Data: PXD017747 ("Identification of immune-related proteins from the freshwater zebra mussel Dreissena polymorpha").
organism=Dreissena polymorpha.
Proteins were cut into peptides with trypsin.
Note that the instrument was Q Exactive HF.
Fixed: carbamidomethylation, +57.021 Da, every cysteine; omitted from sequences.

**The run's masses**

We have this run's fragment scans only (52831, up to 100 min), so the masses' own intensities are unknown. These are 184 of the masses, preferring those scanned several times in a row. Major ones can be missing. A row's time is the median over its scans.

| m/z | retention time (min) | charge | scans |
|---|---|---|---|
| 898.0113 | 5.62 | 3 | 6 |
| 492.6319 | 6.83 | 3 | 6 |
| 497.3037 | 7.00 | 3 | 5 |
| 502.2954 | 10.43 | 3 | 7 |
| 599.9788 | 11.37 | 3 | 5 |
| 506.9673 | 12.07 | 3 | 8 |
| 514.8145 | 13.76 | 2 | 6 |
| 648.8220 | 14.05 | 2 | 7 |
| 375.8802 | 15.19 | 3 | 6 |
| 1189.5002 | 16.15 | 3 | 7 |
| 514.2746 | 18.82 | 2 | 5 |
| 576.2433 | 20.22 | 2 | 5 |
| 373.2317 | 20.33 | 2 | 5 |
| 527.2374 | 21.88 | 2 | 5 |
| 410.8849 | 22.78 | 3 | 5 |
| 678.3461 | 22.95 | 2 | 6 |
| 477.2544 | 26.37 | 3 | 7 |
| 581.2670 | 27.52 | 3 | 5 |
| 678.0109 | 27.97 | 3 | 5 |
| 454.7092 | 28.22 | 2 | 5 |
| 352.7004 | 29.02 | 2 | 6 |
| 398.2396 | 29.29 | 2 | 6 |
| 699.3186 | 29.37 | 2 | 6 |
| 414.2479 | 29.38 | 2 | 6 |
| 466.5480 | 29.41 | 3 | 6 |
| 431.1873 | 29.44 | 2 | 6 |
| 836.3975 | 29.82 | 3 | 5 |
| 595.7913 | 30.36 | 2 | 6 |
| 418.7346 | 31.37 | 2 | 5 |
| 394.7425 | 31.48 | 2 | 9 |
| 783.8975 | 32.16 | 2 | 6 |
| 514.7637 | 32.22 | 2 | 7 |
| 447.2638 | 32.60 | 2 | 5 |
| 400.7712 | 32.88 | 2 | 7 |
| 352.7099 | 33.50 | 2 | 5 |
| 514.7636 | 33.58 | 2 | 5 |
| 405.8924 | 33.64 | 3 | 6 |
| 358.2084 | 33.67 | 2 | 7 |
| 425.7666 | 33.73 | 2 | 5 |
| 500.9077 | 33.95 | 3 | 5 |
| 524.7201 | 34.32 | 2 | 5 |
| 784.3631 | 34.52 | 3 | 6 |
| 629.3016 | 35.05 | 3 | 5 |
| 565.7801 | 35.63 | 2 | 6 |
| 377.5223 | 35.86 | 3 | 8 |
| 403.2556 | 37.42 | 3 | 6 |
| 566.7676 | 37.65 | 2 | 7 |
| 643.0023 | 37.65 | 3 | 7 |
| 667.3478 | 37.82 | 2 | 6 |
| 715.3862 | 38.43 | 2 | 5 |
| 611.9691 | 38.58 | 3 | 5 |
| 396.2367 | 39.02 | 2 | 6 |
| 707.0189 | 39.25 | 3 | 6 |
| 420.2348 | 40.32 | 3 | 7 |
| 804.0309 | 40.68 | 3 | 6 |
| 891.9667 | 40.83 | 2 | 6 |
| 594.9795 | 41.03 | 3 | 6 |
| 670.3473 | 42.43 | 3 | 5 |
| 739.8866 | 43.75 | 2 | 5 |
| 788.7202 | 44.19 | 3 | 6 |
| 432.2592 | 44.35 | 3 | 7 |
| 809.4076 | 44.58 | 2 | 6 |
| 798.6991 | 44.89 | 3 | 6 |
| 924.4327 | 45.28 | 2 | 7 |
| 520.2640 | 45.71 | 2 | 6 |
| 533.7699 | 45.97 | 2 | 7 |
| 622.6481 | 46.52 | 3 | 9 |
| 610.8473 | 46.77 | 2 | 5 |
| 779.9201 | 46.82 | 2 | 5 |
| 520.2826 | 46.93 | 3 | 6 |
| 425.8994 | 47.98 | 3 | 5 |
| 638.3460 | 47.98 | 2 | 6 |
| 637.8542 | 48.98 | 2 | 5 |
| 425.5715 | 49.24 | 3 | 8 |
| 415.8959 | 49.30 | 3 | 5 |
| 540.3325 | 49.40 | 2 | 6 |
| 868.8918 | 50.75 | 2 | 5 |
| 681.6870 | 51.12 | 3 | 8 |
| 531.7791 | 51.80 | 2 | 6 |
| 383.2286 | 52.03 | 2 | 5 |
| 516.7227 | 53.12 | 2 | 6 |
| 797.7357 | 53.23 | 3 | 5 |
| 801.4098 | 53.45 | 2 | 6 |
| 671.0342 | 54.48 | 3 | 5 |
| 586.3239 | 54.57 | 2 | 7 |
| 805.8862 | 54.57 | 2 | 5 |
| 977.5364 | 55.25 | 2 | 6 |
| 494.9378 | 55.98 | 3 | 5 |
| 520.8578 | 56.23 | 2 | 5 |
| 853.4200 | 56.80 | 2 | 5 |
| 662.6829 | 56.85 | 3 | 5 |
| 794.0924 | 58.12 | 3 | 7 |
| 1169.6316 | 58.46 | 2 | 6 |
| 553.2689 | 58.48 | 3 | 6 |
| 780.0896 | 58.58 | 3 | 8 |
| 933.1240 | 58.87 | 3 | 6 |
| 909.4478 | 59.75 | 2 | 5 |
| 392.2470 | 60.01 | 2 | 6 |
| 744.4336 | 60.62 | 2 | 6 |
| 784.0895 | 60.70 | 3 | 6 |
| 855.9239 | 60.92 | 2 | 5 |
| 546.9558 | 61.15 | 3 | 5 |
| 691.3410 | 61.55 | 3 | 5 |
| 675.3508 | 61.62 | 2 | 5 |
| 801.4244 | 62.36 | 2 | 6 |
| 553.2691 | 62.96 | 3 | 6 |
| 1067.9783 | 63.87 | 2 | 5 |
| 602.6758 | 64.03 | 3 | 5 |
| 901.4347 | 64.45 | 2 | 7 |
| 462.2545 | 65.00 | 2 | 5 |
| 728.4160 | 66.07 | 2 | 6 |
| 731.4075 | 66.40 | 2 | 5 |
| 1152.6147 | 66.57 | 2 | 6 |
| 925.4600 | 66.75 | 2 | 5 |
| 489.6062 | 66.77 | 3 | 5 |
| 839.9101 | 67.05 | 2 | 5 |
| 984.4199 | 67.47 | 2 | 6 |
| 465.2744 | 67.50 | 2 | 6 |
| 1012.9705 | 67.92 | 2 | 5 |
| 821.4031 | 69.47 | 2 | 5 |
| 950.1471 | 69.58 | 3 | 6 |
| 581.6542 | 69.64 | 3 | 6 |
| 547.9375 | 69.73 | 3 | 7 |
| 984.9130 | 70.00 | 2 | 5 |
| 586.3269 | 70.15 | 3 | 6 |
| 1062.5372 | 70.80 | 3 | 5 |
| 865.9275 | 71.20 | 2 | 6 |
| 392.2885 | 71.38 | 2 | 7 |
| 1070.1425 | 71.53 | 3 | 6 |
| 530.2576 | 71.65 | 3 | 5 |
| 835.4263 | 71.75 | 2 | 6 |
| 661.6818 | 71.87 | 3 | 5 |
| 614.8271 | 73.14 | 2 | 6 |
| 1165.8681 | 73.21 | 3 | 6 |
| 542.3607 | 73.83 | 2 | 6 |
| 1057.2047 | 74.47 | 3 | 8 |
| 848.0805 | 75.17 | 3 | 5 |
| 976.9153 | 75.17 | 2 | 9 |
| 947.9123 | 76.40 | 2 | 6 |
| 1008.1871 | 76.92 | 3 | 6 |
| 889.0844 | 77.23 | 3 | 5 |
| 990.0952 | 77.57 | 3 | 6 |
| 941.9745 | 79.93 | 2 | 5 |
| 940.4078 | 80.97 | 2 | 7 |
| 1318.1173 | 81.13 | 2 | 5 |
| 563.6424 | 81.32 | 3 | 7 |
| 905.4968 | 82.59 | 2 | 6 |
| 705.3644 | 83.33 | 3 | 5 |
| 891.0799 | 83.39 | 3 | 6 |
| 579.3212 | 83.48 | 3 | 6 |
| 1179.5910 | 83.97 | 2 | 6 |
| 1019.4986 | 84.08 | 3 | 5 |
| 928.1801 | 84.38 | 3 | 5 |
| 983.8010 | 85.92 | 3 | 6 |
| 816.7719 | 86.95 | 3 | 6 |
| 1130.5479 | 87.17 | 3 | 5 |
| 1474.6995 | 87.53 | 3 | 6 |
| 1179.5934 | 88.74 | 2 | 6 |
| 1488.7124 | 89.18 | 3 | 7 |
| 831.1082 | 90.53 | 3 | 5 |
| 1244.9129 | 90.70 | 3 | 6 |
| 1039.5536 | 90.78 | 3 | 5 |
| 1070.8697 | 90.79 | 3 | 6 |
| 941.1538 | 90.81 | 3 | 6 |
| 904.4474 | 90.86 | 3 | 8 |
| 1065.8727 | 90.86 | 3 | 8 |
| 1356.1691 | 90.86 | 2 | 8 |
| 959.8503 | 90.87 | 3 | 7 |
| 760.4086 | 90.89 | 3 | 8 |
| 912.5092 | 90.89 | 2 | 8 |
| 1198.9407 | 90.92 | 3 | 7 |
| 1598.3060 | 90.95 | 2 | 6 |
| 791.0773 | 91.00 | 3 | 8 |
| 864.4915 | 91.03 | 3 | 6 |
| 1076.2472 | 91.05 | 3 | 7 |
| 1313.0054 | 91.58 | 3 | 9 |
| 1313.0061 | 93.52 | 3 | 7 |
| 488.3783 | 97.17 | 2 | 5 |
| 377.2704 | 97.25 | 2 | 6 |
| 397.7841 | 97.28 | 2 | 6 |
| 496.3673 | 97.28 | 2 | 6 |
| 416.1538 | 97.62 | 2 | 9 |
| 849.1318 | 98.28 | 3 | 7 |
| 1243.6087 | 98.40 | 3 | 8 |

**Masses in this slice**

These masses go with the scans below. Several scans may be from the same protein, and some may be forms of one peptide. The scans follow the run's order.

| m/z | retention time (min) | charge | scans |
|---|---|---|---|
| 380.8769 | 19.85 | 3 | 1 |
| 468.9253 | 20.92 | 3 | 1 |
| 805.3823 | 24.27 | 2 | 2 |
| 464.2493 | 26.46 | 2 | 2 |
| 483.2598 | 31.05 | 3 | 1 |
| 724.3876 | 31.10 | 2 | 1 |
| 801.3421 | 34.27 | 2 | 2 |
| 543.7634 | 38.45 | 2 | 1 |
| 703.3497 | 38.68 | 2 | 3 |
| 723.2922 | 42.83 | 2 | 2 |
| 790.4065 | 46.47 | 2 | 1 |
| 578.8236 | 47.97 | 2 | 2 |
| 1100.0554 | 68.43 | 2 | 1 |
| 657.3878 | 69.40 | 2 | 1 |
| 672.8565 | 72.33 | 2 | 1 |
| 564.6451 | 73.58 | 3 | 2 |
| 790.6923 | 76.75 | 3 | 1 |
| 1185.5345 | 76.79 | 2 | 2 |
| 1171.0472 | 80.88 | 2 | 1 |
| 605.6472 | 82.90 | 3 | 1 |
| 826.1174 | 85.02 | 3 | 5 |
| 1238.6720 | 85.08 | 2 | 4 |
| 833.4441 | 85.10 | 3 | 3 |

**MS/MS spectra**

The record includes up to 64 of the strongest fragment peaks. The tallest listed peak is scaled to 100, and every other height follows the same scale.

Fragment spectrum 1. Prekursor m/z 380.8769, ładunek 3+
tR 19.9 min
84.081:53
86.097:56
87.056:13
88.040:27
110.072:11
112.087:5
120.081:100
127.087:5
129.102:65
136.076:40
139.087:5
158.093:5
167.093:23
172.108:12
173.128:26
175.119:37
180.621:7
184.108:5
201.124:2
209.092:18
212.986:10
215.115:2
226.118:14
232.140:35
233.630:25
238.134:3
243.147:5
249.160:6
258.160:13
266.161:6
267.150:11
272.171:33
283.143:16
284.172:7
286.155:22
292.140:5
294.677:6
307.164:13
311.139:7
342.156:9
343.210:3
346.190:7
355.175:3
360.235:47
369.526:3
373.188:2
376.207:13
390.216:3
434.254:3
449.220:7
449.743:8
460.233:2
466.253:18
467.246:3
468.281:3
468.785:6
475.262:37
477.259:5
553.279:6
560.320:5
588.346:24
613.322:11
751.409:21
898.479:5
Best match: NKFYLDKGR (confidence 0.98)
Source protein: VWFA domain-containing protein (DPMN_143807, A0A9D4JKC9)
Peak assignments: 175.119 y(1), 232.140 y(2), 360.235 y(3), 180.621 y(3)^2, 475.262 y(4), 238.134 y(4)^2, 588.346 y(5), 294.677 y(5)^2, 751.409 y(6), 376.207 y(6)^2, 898.479 y(7), 449.743 y(7)^2, 243.147 b(2), 390.216 b(3), 553.279 b(4), 158.093 y(1)-NH3, 215.115 y(2)-NH3, 343.210 y(3)-NH3, 172.108 y(3)-NH3^2, 226.118 b(2)-NH3, 373.188 b(3)-NH3, 87.056 a(1), 283.143 int(FY-CO), 311.139 int(FY), 84.081 Imm-K-NH3, 86.097 Imm-L/I, 88.040 Imm-D, 112.087 Imm-R-NH3, 120.081 Imm-F, 136.076 Imm-Y

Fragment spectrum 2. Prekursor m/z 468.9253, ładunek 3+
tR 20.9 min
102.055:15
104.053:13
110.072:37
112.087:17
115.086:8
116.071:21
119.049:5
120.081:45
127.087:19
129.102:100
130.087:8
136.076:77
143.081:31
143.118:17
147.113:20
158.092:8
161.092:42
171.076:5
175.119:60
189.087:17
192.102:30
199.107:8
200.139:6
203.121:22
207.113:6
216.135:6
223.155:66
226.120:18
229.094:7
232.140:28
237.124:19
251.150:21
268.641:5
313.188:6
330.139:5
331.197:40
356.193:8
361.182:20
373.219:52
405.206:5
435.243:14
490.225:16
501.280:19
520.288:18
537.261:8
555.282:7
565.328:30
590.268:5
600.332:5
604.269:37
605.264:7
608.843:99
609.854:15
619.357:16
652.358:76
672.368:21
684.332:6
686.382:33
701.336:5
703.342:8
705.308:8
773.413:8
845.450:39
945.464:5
Best match: TSSKRPEVFPTR (confidence 0.99)
Source protein: Mitochondrial-processing peptidase subunit beta (DPMN_120797, A0A9D4JT09)
Peak assignments: 175.119 y(1), 373.219 y(3), 520.288 y(4), 619.357 y(5), 845.450 y(7), 501.280 y(8)^2, 565.328 y(9)^2, 608.843 y(10)^2, 652.358 y(11)^2, 435.243 y(11)^3, 189.087 b(2), 158.092 y(1)-NH3, 356.193 y(3)-NH3, 600.332 y(10)-NH3^2, 171.076 b(2)-H2O, 161.092 a(2), 102.055 Imm-E, 112.087 Imm-R-NH3, 120.081 Imm-F

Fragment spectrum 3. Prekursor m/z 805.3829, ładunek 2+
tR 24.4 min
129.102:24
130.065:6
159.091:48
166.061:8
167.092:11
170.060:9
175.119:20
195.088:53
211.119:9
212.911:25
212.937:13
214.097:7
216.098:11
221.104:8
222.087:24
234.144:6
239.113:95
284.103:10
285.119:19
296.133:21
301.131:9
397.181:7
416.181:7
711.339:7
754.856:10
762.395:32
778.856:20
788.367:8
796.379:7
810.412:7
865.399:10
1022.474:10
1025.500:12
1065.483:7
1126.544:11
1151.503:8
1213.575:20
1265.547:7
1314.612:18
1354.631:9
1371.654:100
Best match: THGTSTNTVNSFTSR (confidence 0.99)
Source protein: Mitochondrial-processing peptidase subunit beta (DPMN_120797, A0A9D4JT09)
Peak assignments: 175.119 y(1), 711.339 y(6), 810.412 y(7), 1025.500 y(9), 1126.544 y(10), 1213.575 y(11), 1314.612 y(12), 1371.654 y(13), 754.856 y(14)^2, 239.113 b(2), 296.133 b(3), 397.181 b(4), 1354.631 y(13)-NH3, 221.104 b(2)-H2O, 211.119 a(2), 796.379 precursor-H2O^2, 167.092 int(HG-CO), 195.088 int(HG), 216.098 int(TN)

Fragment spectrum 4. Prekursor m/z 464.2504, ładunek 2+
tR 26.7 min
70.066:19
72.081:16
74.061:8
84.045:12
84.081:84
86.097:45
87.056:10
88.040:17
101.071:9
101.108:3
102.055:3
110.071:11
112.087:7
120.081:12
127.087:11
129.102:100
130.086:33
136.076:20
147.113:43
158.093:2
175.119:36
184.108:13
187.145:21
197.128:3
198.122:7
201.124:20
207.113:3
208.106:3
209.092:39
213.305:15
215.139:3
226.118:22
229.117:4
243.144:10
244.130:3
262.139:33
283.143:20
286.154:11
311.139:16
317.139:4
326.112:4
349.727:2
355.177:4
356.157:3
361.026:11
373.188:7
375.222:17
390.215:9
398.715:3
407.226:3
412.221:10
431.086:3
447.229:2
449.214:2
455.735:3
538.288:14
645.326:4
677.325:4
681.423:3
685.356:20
Against scan 1, the neutral mass is about 213.12 Da lighter. The peaks in common include that scan's b(2) and b(3). Moved by the same mass: scan 1's y(3) to 147.113 (y(1) here), y(4) to 262.139 (y(2) here), y(5) to 375.222 (y(3) here), y(6) to 538.288 (y(4) here), y(7) to 685.356 (y(5) here).
Best match: NKFYLDK (confidence 0.99)
Source protein: VWFA domain-containing protein (DPMN_143807, A0A9D4JKC9)
Peak assignments: 147.113 y(1), 262.139 y(2), 375.222 y(3), 538.288 y(4), 685.356 y(5), 407.226 y(6)^2, 243.144 b(2), 390.215 b(3), 129.102 y(1)-H2O, 130.086 y(1)-NH3, 244.130 y(2)-H2O, 398.715 y(6)-NH3^2, 226.118 b(2)-NH3, 373.188 b(3)-NH3, 87.056 a(1), 455.735 precursor-NH3^2, 84.081 Imm-K-NH3, 86.097 Imm-L/I, 88.040 Imm-D, 101.108 Imm-K, 120.081 Imm-F, 136.076 Imm-Y

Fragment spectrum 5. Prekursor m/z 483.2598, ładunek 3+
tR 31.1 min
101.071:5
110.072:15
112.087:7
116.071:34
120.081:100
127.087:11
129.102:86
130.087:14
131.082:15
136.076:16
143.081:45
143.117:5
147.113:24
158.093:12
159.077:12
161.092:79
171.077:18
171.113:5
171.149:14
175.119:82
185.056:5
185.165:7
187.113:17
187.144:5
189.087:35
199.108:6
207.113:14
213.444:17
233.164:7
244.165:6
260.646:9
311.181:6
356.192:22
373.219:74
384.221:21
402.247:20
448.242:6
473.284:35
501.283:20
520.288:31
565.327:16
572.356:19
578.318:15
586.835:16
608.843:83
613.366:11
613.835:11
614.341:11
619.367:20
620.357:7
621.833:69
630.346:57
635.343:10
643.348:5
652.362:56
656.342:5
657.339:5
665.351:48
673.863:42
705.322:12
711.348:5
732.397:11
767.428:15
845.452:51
Relative to scan 2, the neutral mass is about 43.00 Da heavier. Shared peaks include that scan's b(2), y(1), y(3), y(4), y(7) and y(8)^2. Shifted by that mass, divided by the ion's charge: scan 2's y(9)^2 to 586.835, y(10)^2 to 630.346, y(11)^2 to 673.863.
Best match: TSSK[Carbamyl]RPEVFPTR (confidence 0.85)
Source protein: Mitochondrial-processing peptidase subunit beta (DPMN_120797, A0A9D4JT09)
Peak assignments: 175.119 y(1), 373.219 y(3), 187.113 y(3)^2, 520.288 y(4), 260.646 y(4)^2, 845.452 y(7), 501.283 y(8)^2, 586.835 y(9)^2, 630.346 y(10)^2, 673.863 y(11)^2, 189.087 b(2), 158.093 y(1)-NH3, 356.192 y(3)-NH3, 578.318 y(9)-NH3^2, 621.833 y(10)-NH3^2, 665.351 y(11)-NH3^2, 171.077 b(2)-H2O, 161.092 a(2), 171.113 int(PT-CO), 199.108 int(PT), 112.087 Imm-R-NH3, 120.081 Imm-F

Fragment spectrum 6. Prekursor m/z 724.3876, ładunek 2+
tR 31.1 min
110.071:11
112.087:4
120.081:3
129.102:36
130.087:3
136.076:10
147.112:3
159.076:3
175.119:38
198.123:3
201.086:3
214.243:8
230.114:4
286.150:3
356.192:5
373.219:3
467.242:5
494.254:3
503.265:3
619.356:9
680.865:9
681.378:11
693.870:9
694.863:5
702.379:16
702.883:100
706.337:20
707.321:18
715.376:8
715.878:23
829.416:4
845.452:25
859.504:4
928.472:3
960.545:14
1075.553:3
Best match: TSSK[Carbamyl]RPEVFPTR (confidence 0.20); [Carbamyl]-TSSKRPEVFPTR (confidence 0.20)
Source protein: Mitochondrial-processing peptidase subunit beta (DPMN_120797, A0A9D4JT09), if the peptide is right
Peak assignments (first sequence): 175.119 y(1), 373.219 y(3), 619.356 y(5), 845.452 y(7), 829.416 b(7), 1075.553 b(9), 356.192 y(3)-NH3, 503.265 y(4)-NH3, 715.376 precursor-H2O^2, 715.878 precursor-NH3^2, 112.087 Imm-R-NH3, 120.081 Imm-F

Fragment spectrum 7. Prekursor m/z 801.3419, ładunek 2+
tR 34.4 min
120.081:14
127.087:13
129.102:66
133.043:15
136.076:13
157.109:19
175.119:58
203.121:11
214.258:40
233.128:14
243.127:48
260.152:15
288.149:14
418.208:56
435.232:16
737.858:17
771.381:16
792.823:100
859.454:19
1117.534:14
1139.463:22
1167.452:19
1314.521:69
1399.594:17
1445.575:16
Best match: RMPSNCNFCPYR (confidence 0.90)
Source protein: VWFA domain-containing protein (DPMN_143807, A0A9D4JKC9)
Peak assignments: 175.119 y(1), 435.232 y(3), 1314.521 y(10), 1445.575 y(11), 288.149 b(2), 1167.452 b(9), 157.109 y(1)-H2O, 418.208 y(3)-NH3, 260.152 a(2), 792.823 precursor-NH3^2, 120.081 Imm-F, 133.043 Imm-C(cam), 136.076 Imm-Y

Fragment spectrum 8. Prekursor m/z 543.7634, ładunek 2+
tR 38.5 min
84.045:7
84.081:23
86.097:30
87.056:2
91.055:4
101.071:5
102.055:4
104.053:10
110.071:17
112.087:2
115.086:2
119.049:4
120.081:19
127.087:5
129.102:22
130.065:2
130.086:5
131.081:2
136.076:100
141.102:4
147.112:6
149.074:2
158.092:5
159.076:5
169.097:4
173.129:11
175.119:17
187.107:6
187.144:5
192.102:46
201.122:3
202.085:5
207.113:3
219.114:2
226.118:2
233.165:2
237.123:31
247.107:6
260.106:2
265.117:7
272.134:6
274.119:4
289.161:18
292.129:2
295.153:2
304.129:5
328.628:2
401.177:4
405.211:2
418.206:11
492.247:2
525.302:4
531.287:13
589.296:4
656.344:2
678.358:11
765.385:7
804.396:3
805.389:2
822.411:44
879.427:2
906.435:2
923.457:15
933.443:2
Best match: YTGSFIENR (confidence 0.99)
Source protein: Mitochondrial-processing peptidase subunit beta (DPMN_120797, A0A9D4JT09)
Peak assignments: 175.119 y(1), 289.161 y(2), 418.206 y(3), 531.287 y(4), 678.358 y(5), 765.385 y(6), 822.411 y(7), 923.457 y(8), 265.117 b(2), 158.092 y(1)-NH3, 272.134 y(2)-NH3, 401.177 y(3)-NH3, 804.396 y(7)-H2O, 805.389 y(7)-NH3, 906.435 y(8)-NH3, 247.107 b(2)-H2O, 304.129 b(3)-H2O, 237.123 a(2), 131.081 int(TG-CO), 159.076 int(TG), 274.119 int(GSF-H2O), 292.129 int(GSF), 405.211 int(GSFI), 84.045 Imm-E-H2O, 86.097 Imm-L/I, 87.056 Imm-N, 102.055 Imm-E, 112.087 Imm-R-NH3, 120.081 Imm-F, 136.076 Imm-Y

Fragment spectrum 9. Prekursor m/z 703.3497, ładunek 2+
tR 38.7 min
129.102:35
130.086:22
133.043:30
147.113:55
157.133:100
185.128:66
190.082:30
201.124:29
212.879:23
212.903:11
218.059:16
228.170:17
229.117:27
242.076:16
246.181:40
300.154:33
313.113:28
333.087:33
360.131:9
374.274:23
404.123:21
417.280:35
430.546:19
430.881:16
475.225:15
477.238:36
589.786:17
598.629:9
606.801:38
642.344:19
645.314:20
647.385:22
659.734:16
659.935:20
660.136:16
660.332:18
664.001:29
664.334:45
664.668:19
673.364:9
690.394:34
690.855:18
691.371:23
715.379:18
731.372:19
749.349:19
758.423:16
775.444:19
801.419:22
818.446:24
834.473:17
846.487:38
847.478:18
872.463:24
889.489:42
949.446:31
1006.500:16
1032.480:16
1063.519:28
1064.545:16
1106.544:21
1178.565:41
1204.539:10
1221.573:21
Best match: no peptide assigned

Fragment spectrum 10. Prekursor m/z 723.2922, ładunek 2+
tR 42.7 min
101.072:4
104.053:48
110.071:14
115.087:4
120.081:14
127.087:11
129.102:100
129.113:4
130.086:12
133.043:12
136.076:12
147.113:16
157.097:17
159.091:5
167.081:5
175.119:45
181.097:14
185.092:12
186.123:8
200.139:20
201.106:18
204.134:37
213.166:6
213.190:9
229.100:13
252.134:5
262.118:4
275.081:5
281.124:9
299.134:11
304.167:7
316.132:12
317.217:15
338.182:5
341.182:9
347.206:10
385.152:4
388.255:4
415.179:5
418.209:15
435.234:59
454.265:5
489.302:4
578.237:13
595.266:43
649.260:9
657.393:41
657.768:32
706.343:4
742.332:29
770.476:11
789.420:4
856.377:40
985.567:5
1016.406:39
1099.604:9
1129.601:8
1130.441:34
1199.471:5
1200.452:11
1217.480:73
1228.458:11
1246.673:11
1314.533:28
Compared with scan 7, the neutral mass is about 156.10 Da lighter. The peaks in common include that scan's y(1), y(3) and y(10).
Best match: MPSNCNFCPYR (confidence 0.99)
Source protein: VWFA domain-containing protein (DPMN_143807, A0A9D4JKC9)
Peak assignments: 175.119 y(1), 338.182 y(2), 435.234 y(3), 595.266 y(4), 742.332 y(5), 856.377 y(6), 1016.406 y(7), 1130.441 y(8), 1217.480 y(9), 1314.533 y(10), 657.768 y(10)^2, 229.100 b(2), 316.132 b(3), 418.209 y(3)-NH3, 578.237 y(4)-NH3, 1199.471 y(9)-H2O, 1200.452 y(9)-NH3, 649.260 y(10)-NH3^2, 201.106 a(2), 157.097 int(PS-CO), 167.081 int(PS-H2O), 185.092 int(PS), 262.118 int(NF), 275.081 int(NC), 281.124 int(PSN-H2O), 299.134 int(PSN), 104.053 Imm-M, 120.081 Imm-F, 129.113 Imm-R, 133.043 Imm-C(cam), 136.076 Imm-Y

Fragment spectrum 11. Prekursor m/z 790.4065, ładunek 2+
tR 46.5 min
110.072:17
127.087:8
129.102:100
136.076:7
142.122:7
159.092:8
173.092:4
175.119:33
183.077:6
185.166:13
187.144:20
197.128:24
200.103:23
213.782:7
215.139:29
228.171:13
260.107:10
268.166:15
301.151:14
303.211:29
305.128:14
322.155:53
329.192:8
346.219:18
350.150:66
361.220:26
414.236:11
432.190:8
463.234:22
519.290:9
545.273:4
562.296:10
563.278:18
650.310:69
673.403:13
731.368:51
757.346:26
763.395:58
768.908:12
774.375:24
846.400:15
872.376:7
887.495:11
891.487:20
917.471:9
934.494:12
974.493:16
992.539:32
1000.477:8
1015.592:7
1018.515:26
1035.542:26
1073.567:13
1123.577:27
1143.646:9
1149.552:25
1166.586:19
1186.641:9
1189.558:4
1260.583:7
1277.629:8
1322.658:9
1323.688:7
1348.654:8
Best match: ITAQMTK[Carbamyl]ISSDSVR (confidence 0.90)
Source protein: VWFA domain-containing protein (DPMN_143807, A0A9D4JKC9)
Peak assignments: 175.119 y(1), 361.220 y(3), 563.278 y(5), 650.310 y(6), 763.395 y(7), 934.494 y(8), 1035.542 y(9), 1166.586 y(10), 215.139 b(2), 414.236 b(4), 545.273 b(5), 917.471 y(8)-NH3, 1018.515 y(9)-NH3, 1149.552 y(10)-NH3, 1348.654 y(12)-NH3, 197.128 b(2)-H2O, 268.166 b(3)-H2O, 187.144 a(2), 301.151 int(TAQ), 432.190 int(TAQM)

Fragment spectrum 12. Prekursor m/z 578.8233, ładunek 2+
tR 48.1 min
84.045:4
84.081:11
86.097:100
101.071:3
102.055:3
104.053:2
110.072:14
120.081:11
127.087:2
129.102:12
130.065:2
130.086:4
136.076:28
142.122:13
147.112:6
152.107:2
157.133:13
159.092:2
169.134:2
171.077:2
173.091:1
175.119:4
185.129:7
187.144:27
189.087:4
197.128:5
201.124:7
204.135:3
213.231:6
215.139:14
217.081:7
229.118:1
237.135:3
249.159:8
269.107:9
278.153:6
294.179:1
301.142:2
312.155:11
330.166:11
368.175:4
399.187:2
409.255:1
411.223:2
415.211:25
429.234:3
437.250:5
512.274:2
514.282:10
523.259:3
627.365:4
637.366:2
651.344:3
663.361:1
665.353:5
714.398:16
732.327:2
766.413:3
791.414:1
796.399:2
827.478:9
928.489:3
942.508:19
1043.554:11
Best match: ITDLSIVHMK (confidence 0.99)
Source protein: VWFA domain-containing protein (DPMN_143807, A0A9D4JKC9)
Peak assignments: 147.112 y(1), 278.153 y(2), 415.211 y(3), 514.282 y(4), 627.365 y(5), 714.398 y(6), 827.478 y(7), 942.508 y(8), 1043.554 y(9), 215.139 b(2), 330.166 b(3), 129.102 y(1)-H2O, 130.086 y(1)-NH3, 197.128 b(2)-H2O, 312.155 b(3)-H2O, 512.274 b(5)-H2O, 187.144 a(2), 189.087 int(TD-CO), 201.124 int(LS), 217.081 int(TD), 229.118 int(DL), 237.135 int(VH), 269.107 int(HM), 368.175 int(VHM), 429.234 int(DLSI), 437.250 int(SIVH), 84.081 Imm-K-NH3, 86.097 Imm-L/I, 104.053 Imm-M, 110.072 Imm-H

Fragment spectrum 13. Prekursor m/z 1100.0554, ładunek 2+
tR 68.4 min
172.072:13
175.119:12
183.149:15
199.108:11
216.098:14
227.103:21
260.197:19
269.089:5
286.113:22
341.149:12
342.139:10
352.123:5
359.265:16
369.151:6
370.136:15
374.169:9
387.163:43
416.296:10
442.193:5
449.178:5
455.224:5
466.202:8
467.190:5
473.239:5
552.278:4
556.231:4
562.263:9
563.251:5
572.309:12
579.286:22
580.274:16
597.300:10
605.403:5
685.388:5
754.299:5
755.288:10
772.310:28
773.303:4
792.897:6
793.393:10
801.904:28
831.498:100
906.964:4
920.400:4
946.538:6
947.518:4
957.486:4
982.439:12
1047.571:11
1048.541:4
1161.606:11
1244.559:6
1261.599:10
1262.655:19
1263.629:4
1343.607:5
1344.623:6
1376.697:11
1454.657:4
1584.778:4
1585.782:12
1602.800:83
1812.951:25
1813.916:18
Best match: unassigned

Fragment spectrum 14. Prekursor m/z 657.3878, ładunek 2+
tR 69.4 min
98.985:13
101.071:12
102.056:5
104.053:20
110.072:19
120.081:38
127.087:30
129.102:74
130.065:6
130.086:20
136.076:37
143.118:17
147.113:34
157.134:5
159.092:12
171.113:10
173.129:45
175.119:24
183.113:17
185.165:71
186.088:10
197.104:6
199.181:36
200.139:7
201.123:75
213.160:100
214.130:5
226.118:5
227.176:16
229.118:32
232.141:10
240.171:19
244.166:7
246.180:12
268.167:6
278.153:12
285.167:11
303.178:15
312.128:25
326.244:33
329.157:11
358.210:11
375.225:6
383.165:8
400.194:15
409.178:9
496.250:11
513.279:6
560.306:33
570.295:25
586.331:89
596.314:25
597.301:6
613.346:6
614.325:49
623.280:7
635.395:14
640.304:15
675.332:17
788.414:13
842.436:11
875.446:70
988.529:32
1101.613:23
Best match: VLLISLDGQEVK (confidence 0.99)
Source protein: Phosphotransferase (DPMN_066707, A0A9D3YXX0)
Peak assignments: 147.113 y(1), 246.180 y(2), 375.225 y(3), 560.306 y(5), 675.332 y(6), 788.414 y(7), 875.446 y(8), 988.529 y(9), 1101.613 y(10), 213.160 b(2), 326.244 b(3), 129.102 y(1)-H2O, 130.086 y(1)-NH3, 185.165 a(2), 101.071 Imm-Q, 102.056 Imm-E

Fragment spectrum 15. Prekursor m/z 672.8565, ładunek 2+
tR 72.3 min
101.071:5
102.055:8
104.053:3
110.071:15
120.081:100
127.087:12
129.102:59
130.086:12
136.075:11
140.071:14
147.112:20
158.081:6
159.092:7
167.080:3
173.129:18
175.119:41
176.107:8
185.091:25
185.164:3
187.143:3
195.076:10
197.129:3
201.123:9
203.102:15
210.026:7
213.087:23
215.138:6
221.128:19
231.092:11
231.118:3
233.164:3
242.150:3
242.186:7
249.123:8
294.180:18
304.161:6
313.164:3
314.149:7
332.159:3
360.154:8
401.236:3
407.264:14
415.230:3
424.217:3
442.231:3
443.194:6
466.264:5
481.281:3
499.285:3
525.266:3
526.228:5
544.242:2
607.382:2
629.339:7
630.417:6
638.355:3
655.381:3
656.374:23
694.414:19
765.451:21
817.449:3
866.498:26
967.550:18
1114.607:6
Best match: ETFTTASSLLFK (confidence 0.99)
Source protein: VWFA domain-containing protein (DPMN_143807, A0A9D4JKC9)
Peak assignments: 147.112 y(1), 294.180 y(2), 407.264 y(3), 607.382 y(5), 694.414 y(6), 765.451 y(7), 866.498 y(8), 967.550 y(9), 1114.607 y(10), 129.102 y(1)-H2O, 130.086 y(1)-NH3, 213.087 b(2)-H2O, 360.154 b(3)-H2O, 102.055 a(1), 203.102 a(2), 173.129 int(SL-CO), 201.123 int(SL), 221.128 int(TF-CO), 249.123 int(TF), 120.081 Imm-F

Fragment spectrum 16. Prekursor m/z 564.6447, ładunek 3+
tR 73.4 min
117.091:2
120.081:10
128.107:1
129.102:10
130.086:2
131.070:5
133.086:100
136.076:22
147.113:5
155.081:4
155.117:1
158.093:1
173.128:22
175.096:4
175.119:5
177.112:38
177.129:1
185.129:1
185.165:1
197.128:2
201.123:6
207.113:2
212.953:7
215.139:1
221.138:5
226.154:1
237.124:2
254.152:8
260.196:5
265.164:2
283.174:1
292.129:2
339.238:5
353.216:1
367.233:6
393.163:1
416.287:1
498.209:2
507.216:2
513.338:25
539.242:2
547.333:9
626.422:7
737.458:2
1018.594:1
Best match: TVDGTSLTYQIPGVLK (confidence 0.90)
Source protein: VWFA domain-containing protein (DPMN_143807, A0A9D4JKC9)
Peak assignments: 147.113 y(1), 260.196 y(2), 416.287 y(4), 513.338 y(5), 626.422 y(6), 1018.594 y(9), 201.123 b(2), 129.102 y(1)-H2O, 130.086 y(1)-NH3, 737.458 y(7)-NH3, 173.128 a(2), 254.152 int(PGV), 367.233 int(IPGV), 136.076 Imm-Y

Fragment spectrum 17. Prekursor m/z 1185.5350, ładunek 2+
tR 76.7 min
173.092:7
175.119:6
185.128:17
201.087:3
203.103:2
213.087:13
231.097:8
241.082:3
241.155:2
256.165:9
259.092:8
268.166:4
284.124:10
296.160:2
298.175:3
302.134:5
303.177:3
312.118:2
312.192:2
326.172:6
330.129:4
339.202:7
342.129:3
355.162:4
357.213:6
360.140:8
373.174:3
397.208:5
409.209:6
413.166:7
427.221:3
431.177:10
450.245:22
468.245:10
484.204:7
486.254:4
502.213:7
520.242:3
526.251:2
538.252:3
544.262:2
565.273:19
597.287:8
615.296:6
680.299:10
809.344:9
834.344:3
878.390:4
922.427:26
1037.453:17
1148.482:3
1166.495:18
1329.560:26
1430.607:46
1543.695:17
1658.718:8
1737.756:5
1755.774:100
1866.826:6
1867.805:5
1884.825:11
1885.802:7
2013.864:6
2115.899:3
Best match: AIATEEPDITYEDLEDDFQR (confidence 0.99)
Source protein: VWFA domain-containing protein (DPMN_143807, A0A9D4JKC9)
Peak assignments: 175.119 y(1), 303.177 y(2), 450.245 y(3), 565.273 y(4), 680.299 y(5), 809.344 y(6), 922.427 y(7), 1037.453 y(8), 1166.495 y(9), 1329.560 y(10), 1430.607 y(11), 1543.695 y(12), 1658.718 y(13), 1755.774 y(14), 878.390 y(14)^2, 1884.825 y(15), 2013.864 y(16), 185.128 b(2), 256.165 b(3), 357.213 b(4), 486.254 b(5), 615.296 b(6), 1148.482 y(9)-H2O, 1737.756 y(14)-H2O, 339.202 b(4)-H2O, 468.245 b(5)-H2O, 597.287 b(6)-H2O, 173.092 int(AT), 203.103 int(TE-CO), 213.087 int(PD), 231.097 int(TE), 241.082 int(EE-H2O), 259.092 int(EE), 284.124 int(ATE-H2O), 302.134 int(ATE), 326.172 int(PDI), 342.129 int(EPD), 360.140 int(TEE), 427.221 int(PDIT), 431.177 int(ATEE)

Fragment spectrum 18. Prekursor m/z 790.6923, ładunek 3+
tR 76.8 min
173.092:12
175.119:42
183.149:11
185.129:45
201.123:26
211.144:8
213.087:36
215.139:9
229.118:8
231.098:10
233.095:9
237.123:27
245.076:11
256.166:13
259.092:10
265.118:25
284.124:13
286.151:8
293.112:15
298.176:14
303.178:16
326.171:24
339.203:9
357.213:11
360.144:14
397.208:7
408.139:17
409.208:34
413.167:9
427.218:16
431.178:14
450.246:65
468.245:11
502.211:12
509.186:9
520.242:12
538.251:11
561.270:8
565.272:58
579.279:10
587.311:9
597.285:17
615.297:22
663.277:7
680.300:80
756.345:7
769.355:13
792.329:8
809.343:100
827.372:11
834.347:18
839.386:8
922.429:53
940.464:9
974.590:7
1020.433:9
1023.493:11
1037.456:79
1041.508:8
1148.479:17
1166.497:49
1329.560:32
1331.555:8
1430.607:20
The same neutral mass as scan 17, at another charge and at about the same time. Shared peaks include scan 17's y(4), y(5), y(6), y(7), y(8), y(9), y(10) and y(11).
Best match: AIATEEPDITYEDLEDDFQR (confidence 0.99)
Source protein: VWFA domain-containing protein (DPMN_143807, A0A9D4JKC9)
Peak assignments: 175.119 y(1), 303.178 y(2), 450.246 y(3), 565.272 y(4), 680.300 y(5), 809.343 y(6), 922.429 y(7), 1037.456 y(8), 1166.497 y(9), 1329.560 y(10), 1430.607 y(11), 185.129 b(2), 256.166 b(3), 357.213 b(4), 615.297 b(6), 827.372 b(8), 940.464 b(9), 1041.508 b(10), 286.151 y(2)-NH3, 663.277 y(5)-NH3, 1020.433 y(8)-NH3, 1148.479 y(9)-H2O, 339.203 b(4)-H2O, 468.245 b(5)-H2O, 597.285 b(6)-H2O, 1023.493 b(10)-H2O, 173.092 int(AT), 201.123 int(DI-CO), 213.087 int(PD), 215.139 int(IT), 229.118 int(DI), 231.098 int(TE), 237.123 int(TY-CO), 245.076 int(ED), 259.092 int(EE), 265.118 int(TY), 293.112 int(YE), 326.171 int(PDI), 408.139 int(YED), 427.218 int(PDIT), 431.178 int(ATEE), 509.186 int(TYED)

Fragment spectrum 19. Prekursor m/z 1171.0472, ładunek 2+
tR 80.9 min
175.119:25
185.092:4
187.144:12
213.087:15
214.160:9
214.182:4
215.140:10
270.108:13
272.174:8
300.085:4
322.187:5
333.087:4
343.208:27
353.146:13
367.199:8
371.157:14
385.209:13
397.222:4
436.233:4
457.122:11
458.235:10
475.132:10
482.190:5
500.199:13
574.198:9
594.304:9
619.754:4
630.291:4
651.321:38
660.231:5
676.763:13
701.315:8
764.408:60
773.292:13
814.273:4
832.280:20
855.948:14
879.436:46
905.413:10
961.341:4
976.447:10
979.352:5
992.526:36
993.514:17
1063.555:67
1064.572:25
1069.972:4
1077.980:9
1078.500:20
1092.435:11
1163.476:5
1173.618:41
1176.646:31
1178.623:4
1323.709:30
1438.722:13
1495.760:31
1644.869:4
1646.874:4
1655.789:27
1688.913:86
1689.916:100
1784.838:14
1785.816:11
Best match: SVPDGTECGDFLALDLGGTNFR (confidence 0.99)
Source protein: Phosphotransferase (DPMN_066707, A0A9D3YXX0)
Peak assignments: 175.119 y(1), 322.187 y(2), 436.233 y(3), 594.304 y(5), 651.321 y(6), 764.408 y(7), 879.436 y(8), 992.526 y(9), 1063.555 y(10), 1176.646 y(11), 1323.709 y(12), 1438.722 y(13), 1495.760 y(14), 1655.789 y(15), 1784.838 y(16), 1077.980 y(20)^2, 185.092 int(PD-CO), 213.087 int(PD), 270.108 int(PDG), 333.087 int(CGD), 371.157 int(PDGT), 500.199 int(PDGTE), 660.231 int(PDGTEC)

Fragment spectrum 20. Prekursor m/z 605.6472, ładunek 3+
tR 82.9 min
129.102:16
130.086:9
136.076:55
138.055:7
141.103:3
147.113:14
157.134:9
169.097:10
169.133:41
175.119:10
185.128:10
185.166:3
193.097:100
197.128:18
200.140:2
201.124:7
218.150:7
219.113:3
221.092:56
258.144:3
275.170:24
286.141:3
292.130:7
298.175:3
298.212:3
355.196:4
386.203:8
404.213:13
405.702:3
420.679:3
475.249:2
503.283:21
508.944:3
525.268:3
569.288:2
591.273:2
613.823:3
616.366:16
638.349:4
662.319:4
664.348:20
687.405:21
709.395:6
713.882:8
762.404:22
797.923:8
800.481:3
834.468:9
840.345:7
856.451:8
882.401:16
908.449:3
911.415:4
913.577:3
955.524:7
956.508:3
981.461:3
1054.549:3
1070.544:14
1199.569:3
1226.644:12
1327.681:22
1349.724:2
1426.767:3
Best match: GYAPVTGVDVFAIVEGAK with a sodium ion in place of a proton (+21.982 Da) (unlocalised) (confidence 0.90)
Source protein: VWFA domain-containing protein (DPMN_143807, A0A9D4JKC9)
Peak assignments: 147.113 y(1), 218.150 y(2), 275.170 y(3), 404.213 y(4), 503.283 y(5), 616.366 y(6), 687.405 y(7), 834.468 y(8), 1070.544 y(10), 1226.644 y(12), 613.823 y(12)^2, 1327.681 y(13), 664.348 y(13)^2, 1426.767 y(14), 713.882 y(14)^2, 762.404 y(15)^2, 797.923 y(16)^2, 221.092 b(2), 292.130 b(3), 882.401 b(9), 981.461 b(10), 1199.569 b(12), 129.102 y(1)-H2O, 130.086 y(1)-NH3, 200.140 y(2)-H2O, 201.124 y(2)-NH3, 258.144 y(3)-NH3, 386.203 y(4)-H2O, 193.097 a(2), 141.103 int(AP-CO), 157.134 int(AI-CO), 169.097 int(AP), 169.133 int(PV-CO), 185.128 int(AI), 197.128 int(PV), 219.113 int(FA), 286.141 int(VEG), 298.175 int(PVT), 355.196 int(PVTG), 591.273 int(PVTGVD[Cation:Na]), 136.076 Imm-Y

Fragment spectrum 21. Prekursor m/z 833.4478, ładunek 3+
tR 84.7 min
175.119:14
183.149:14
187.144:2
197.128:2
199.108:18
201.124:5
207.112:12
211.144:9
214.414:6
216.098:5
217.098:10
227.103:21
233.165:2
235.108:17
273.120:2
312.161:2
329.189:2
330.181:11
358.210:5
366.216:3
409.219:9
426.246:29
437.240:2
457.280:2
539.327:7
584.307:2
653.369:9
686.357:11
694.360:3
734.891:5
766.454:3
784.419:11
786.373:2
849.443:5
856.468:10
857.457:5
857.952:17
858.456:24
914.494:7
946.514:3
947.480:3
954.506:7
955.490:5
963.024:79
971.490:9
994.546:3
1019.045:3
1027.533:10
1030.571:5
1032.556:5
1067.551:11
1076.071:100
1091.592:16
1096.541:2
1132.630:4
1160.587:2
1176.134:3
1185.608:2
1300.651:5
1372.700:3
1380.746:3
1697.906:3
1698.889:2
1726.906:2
Best match: unknown

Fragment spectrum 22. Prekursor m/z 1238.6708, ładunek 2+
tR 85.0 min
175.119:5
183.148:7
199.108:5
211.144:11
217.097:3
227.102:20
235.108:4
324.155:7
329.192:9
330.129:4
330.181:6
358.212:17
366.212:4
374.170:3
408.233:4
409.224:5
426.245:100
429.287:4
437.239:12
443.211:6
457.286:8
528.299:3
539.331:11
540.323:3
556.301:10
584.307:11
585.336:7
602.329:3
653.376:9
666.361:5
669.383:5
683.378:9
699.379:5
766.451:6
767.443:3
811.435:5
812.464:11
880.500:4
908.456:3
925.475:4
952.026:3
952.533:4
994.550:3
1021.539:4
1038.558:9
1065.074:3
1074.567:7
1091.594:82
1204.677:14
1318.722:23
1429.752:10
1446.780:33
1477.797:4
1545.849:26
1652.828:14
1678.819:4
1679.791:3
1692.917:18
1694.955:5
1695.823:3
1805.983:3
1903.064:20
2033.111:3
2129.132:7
Best match: FSIPEPLFVQNLPNNLNLPPGR (confidence 0.99)
Source protein: VWFA domain-containing protein (DPMN_143807, A0A9D4JKC9)
Peak assignments: 175.119 y(1), 329.192 y(3), 426.245 y(4), 539.331 y(5), 653.376 y(6), 766.451 y(7), 880.500 y(8), 994.550 y(9), 1091.594 y(10), 1204.677 y(11), 1318.722 y(12), 1446.780 y(13), 1545.849 y(14), 1692.917 y(15), 1805.983 y(16), 1903.064 y(17), 952.026 y(17)^2, 2129.132 y(19), 1065.074 y(19)^2, 235.108 b(2), 408.233 y(4)-H2O, 409.224 y(4)-NH3, 1074.567 y(10)-NH3, 1429.752 y(13)-NH3, 217.097 b(2)-H2O, 330.181 b(3)-H2O, 183.148 int(IP-CO), 199.108 int(PE-CO), 211.144 int(IP), 227.102 int(PE), 324.155 int(PEP), 358.212 int(PLF), 437.239 int(IPEP), 584.307 int(PEPLF), 585.336 int(PLFVQ), 666.361 int(PNNLNL), 683.378 int(PEPLFV), 699.379 int(PLFVQN), 952.533 y(17)^2+i

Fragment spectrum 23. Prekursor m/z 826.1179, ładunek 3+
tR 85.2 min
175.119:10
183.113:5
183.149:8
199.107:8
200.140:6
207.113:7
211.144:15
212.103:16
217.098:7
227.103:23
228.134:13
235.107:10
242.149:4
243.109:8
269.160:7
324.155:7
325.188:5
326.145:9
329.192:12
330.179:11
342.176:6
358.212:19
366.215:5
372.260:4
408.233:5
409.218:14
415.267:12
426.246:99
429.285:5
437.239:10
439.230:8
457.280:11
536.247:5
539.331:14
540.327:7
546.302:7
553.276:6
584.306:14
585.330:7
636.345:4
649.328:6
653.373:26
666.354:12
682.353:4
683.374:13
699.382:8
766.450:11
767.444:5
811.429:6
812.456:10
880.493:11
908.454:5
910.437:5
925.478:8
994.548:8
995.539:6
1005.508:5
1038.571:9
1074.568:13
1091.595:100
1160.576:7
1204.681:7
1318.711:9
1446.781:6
The same neutral mass as scan 22, at another charge and at about the same time. Shared peaks include scan 22's y(6), y(7), y(8), y(9), y(10), y(11), y(12) and y(13).
Best match: FSIPEPLFVQNLPNNLNLPPGR (confidence 0.99)
Source protein: VWFA domain-containing protein (DPMN_143807, A0A9D4JKC9)
Peak assignments: 175.119 y(1), 329.192 y(3), 426.246 y(4), 539.331 y(5), 653.373 y(6), 766.450 y(7), 880.493 y(8), 994.548 y(9), 1091.595 y(10), 546.302 y(10)^2, 1204.681 y(11), 1318.711 y(12), 1446.781 y(13), 235.107 b(2), 408.233 y(4)-H2O, 409.218 y(4)-NH3, 636.345 y(6)-NH3, 1074.568 y(10)-NH3, 217.098 b(2)-H2O, 330.179 b(3)-H2O, 207.113 a(2), 183.149 int(IP-CO), 199.107 int(PE-CO), 200.140 int(VQ-CO), 211.144 int(IP), 212.103 int(PN), 227.103 int(PE), 228.134 int(VQ), 243.109 int(QN), 324.155 int(PEP), 325.188 int(NLP), 326.145 int(PNN), 342.176 int(VQN), 358.212 int(PLF), 437.239 int(IPEP), 439.230 int(NLPN), 457.280 int(PLFV), 553.276 int(PNNLN), 584.306 int(PEPLF), 666.354 int(PNNLNL), 683.374 int(PEPLFV), 699.382 int(PLFVQN)

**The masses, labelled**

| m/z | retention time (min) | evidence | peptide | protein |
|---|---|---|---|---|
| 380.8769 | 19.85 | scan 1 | NKFYLDKGR | VWFA domain-containing protein (A0A9D4JKC9) |
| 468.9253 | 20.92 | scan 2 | TSSKRPEVFPTR | Mitochondrial-processing peptidase subunit beta (A0A9D4JT09) |
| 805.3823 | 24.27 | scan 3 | THGTSTNTVNSFTSR | Mitochondrial-processing peptidase subunit beta (A0A9D4JT09) |
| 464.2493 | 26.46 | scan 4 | NKFYLDK | VWFA domain-containing protein (A0A9D4JKC9) |
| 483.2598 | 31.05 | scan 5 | TSSK[Carbamyl]RPEVFPTR | Mitochondrial-processing peptidase subunit beta (A0A9D4JT09) |
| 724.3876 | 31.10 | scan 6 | TSSK[Carbamyl]RPEVFPTR (only a guess) | Mitochondrial-processing peptidase subunit beta (A0A9D4JT09), if the peptide is right |
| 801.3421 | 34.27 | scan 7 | RMPSNCNFCPYR | VWFA domain-containing protein (A0A9D4JKC9) |
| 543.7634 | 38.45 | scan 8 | YTGSFIENR | Mitochondrial-processing peptidase subunit beta (A0A9D4JT09) |
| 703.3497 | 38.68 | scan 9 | not assigned | - |
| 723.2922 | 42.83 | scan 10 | MPSNCNFCPYR | VWFA domain-containing protein (A0A9D4JKC9) |
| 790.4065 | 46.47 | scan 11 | ITAQMTK[Carbamyl]ISSDSVR | VWFA domain-containing protein (A0A9D4JKC9) |
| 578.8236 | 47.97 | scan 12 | ITDLSIVHMK | VWFA domain-containing protein (A0A9D4JKC9) |
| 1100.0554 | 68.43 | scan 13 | not assigned | - |
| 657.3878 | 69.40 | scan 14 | VLLISLDGQEVK | Phosphotransferase (A0A9D3YXX0) |
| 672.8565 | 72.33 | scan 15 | ETFTTASSLLFK | VWFA domain-containing protein (A0A9D4JKC9) |
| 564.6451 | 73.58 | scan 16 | TVDGTSLTYQIPGVLK | VWFA domain-containing protein (A0A9D4JKC9) |
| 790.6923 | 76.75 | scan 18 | AIATEEPDITYEDLEDDFQR | VWFA domain-containing protein (A0A9D4JKC9) |
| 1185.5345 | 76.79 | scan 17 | AIATEEPDITYEDLEDDFQR | VWFA domain-containing protein (A0A9D4JKC9) |
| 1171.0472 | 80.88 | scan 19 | SVPDGTECGDFLALDLGGTNFR | Phosphotransferase (A0A9D3YXX0) |
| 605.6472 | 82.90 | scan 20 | GYAPVTGVDVFAIVEGAK, carrying a sodium ion in place of a proton (+21.982 Da) at an undetermined site | VWFA domain-containing protein (A0A9D4JKC9) |
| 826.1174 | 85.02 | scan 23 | FSIPEPLFVQNLPNNLNLPPGR | VWFA domain-containing protein (A0A9D4JKC9) |
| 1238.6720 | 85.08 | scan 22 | FSIPEPLFVQNLPNNLNLPPGR | VWFA domain-containing protein (A0A9D4JKC9) |
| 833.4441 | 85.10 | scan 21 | not assigned | - |

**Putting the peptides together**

- Scans 1, 4, 7, 10, 11, 12, 15, 16, 17, 18, 20, 22 and 23: 11 peptides of VWFA domain-containing protein (DPMN_143807, A0A9D4JKC9). These scans cover residues 49-60, 164-172, 207-218, 354-367, 546-561, 616-633 and 693-744 of its 908 residues.
- Scans 2, 3, 5 and 8: 3 peptides of Mitochondrial-processing peptidase subunit beta (DPMN_120797, A0A9D4JT09). These scans cover residues 257-277 and 316-330 of its 352 residues. Scan 6 may belong here too.
- Scans 14 and 19: 2 peptides of Phosphotransferase (DPMN_066707, A0A9D3YXX0). These scans cover residues 104-137 of its 378 residues.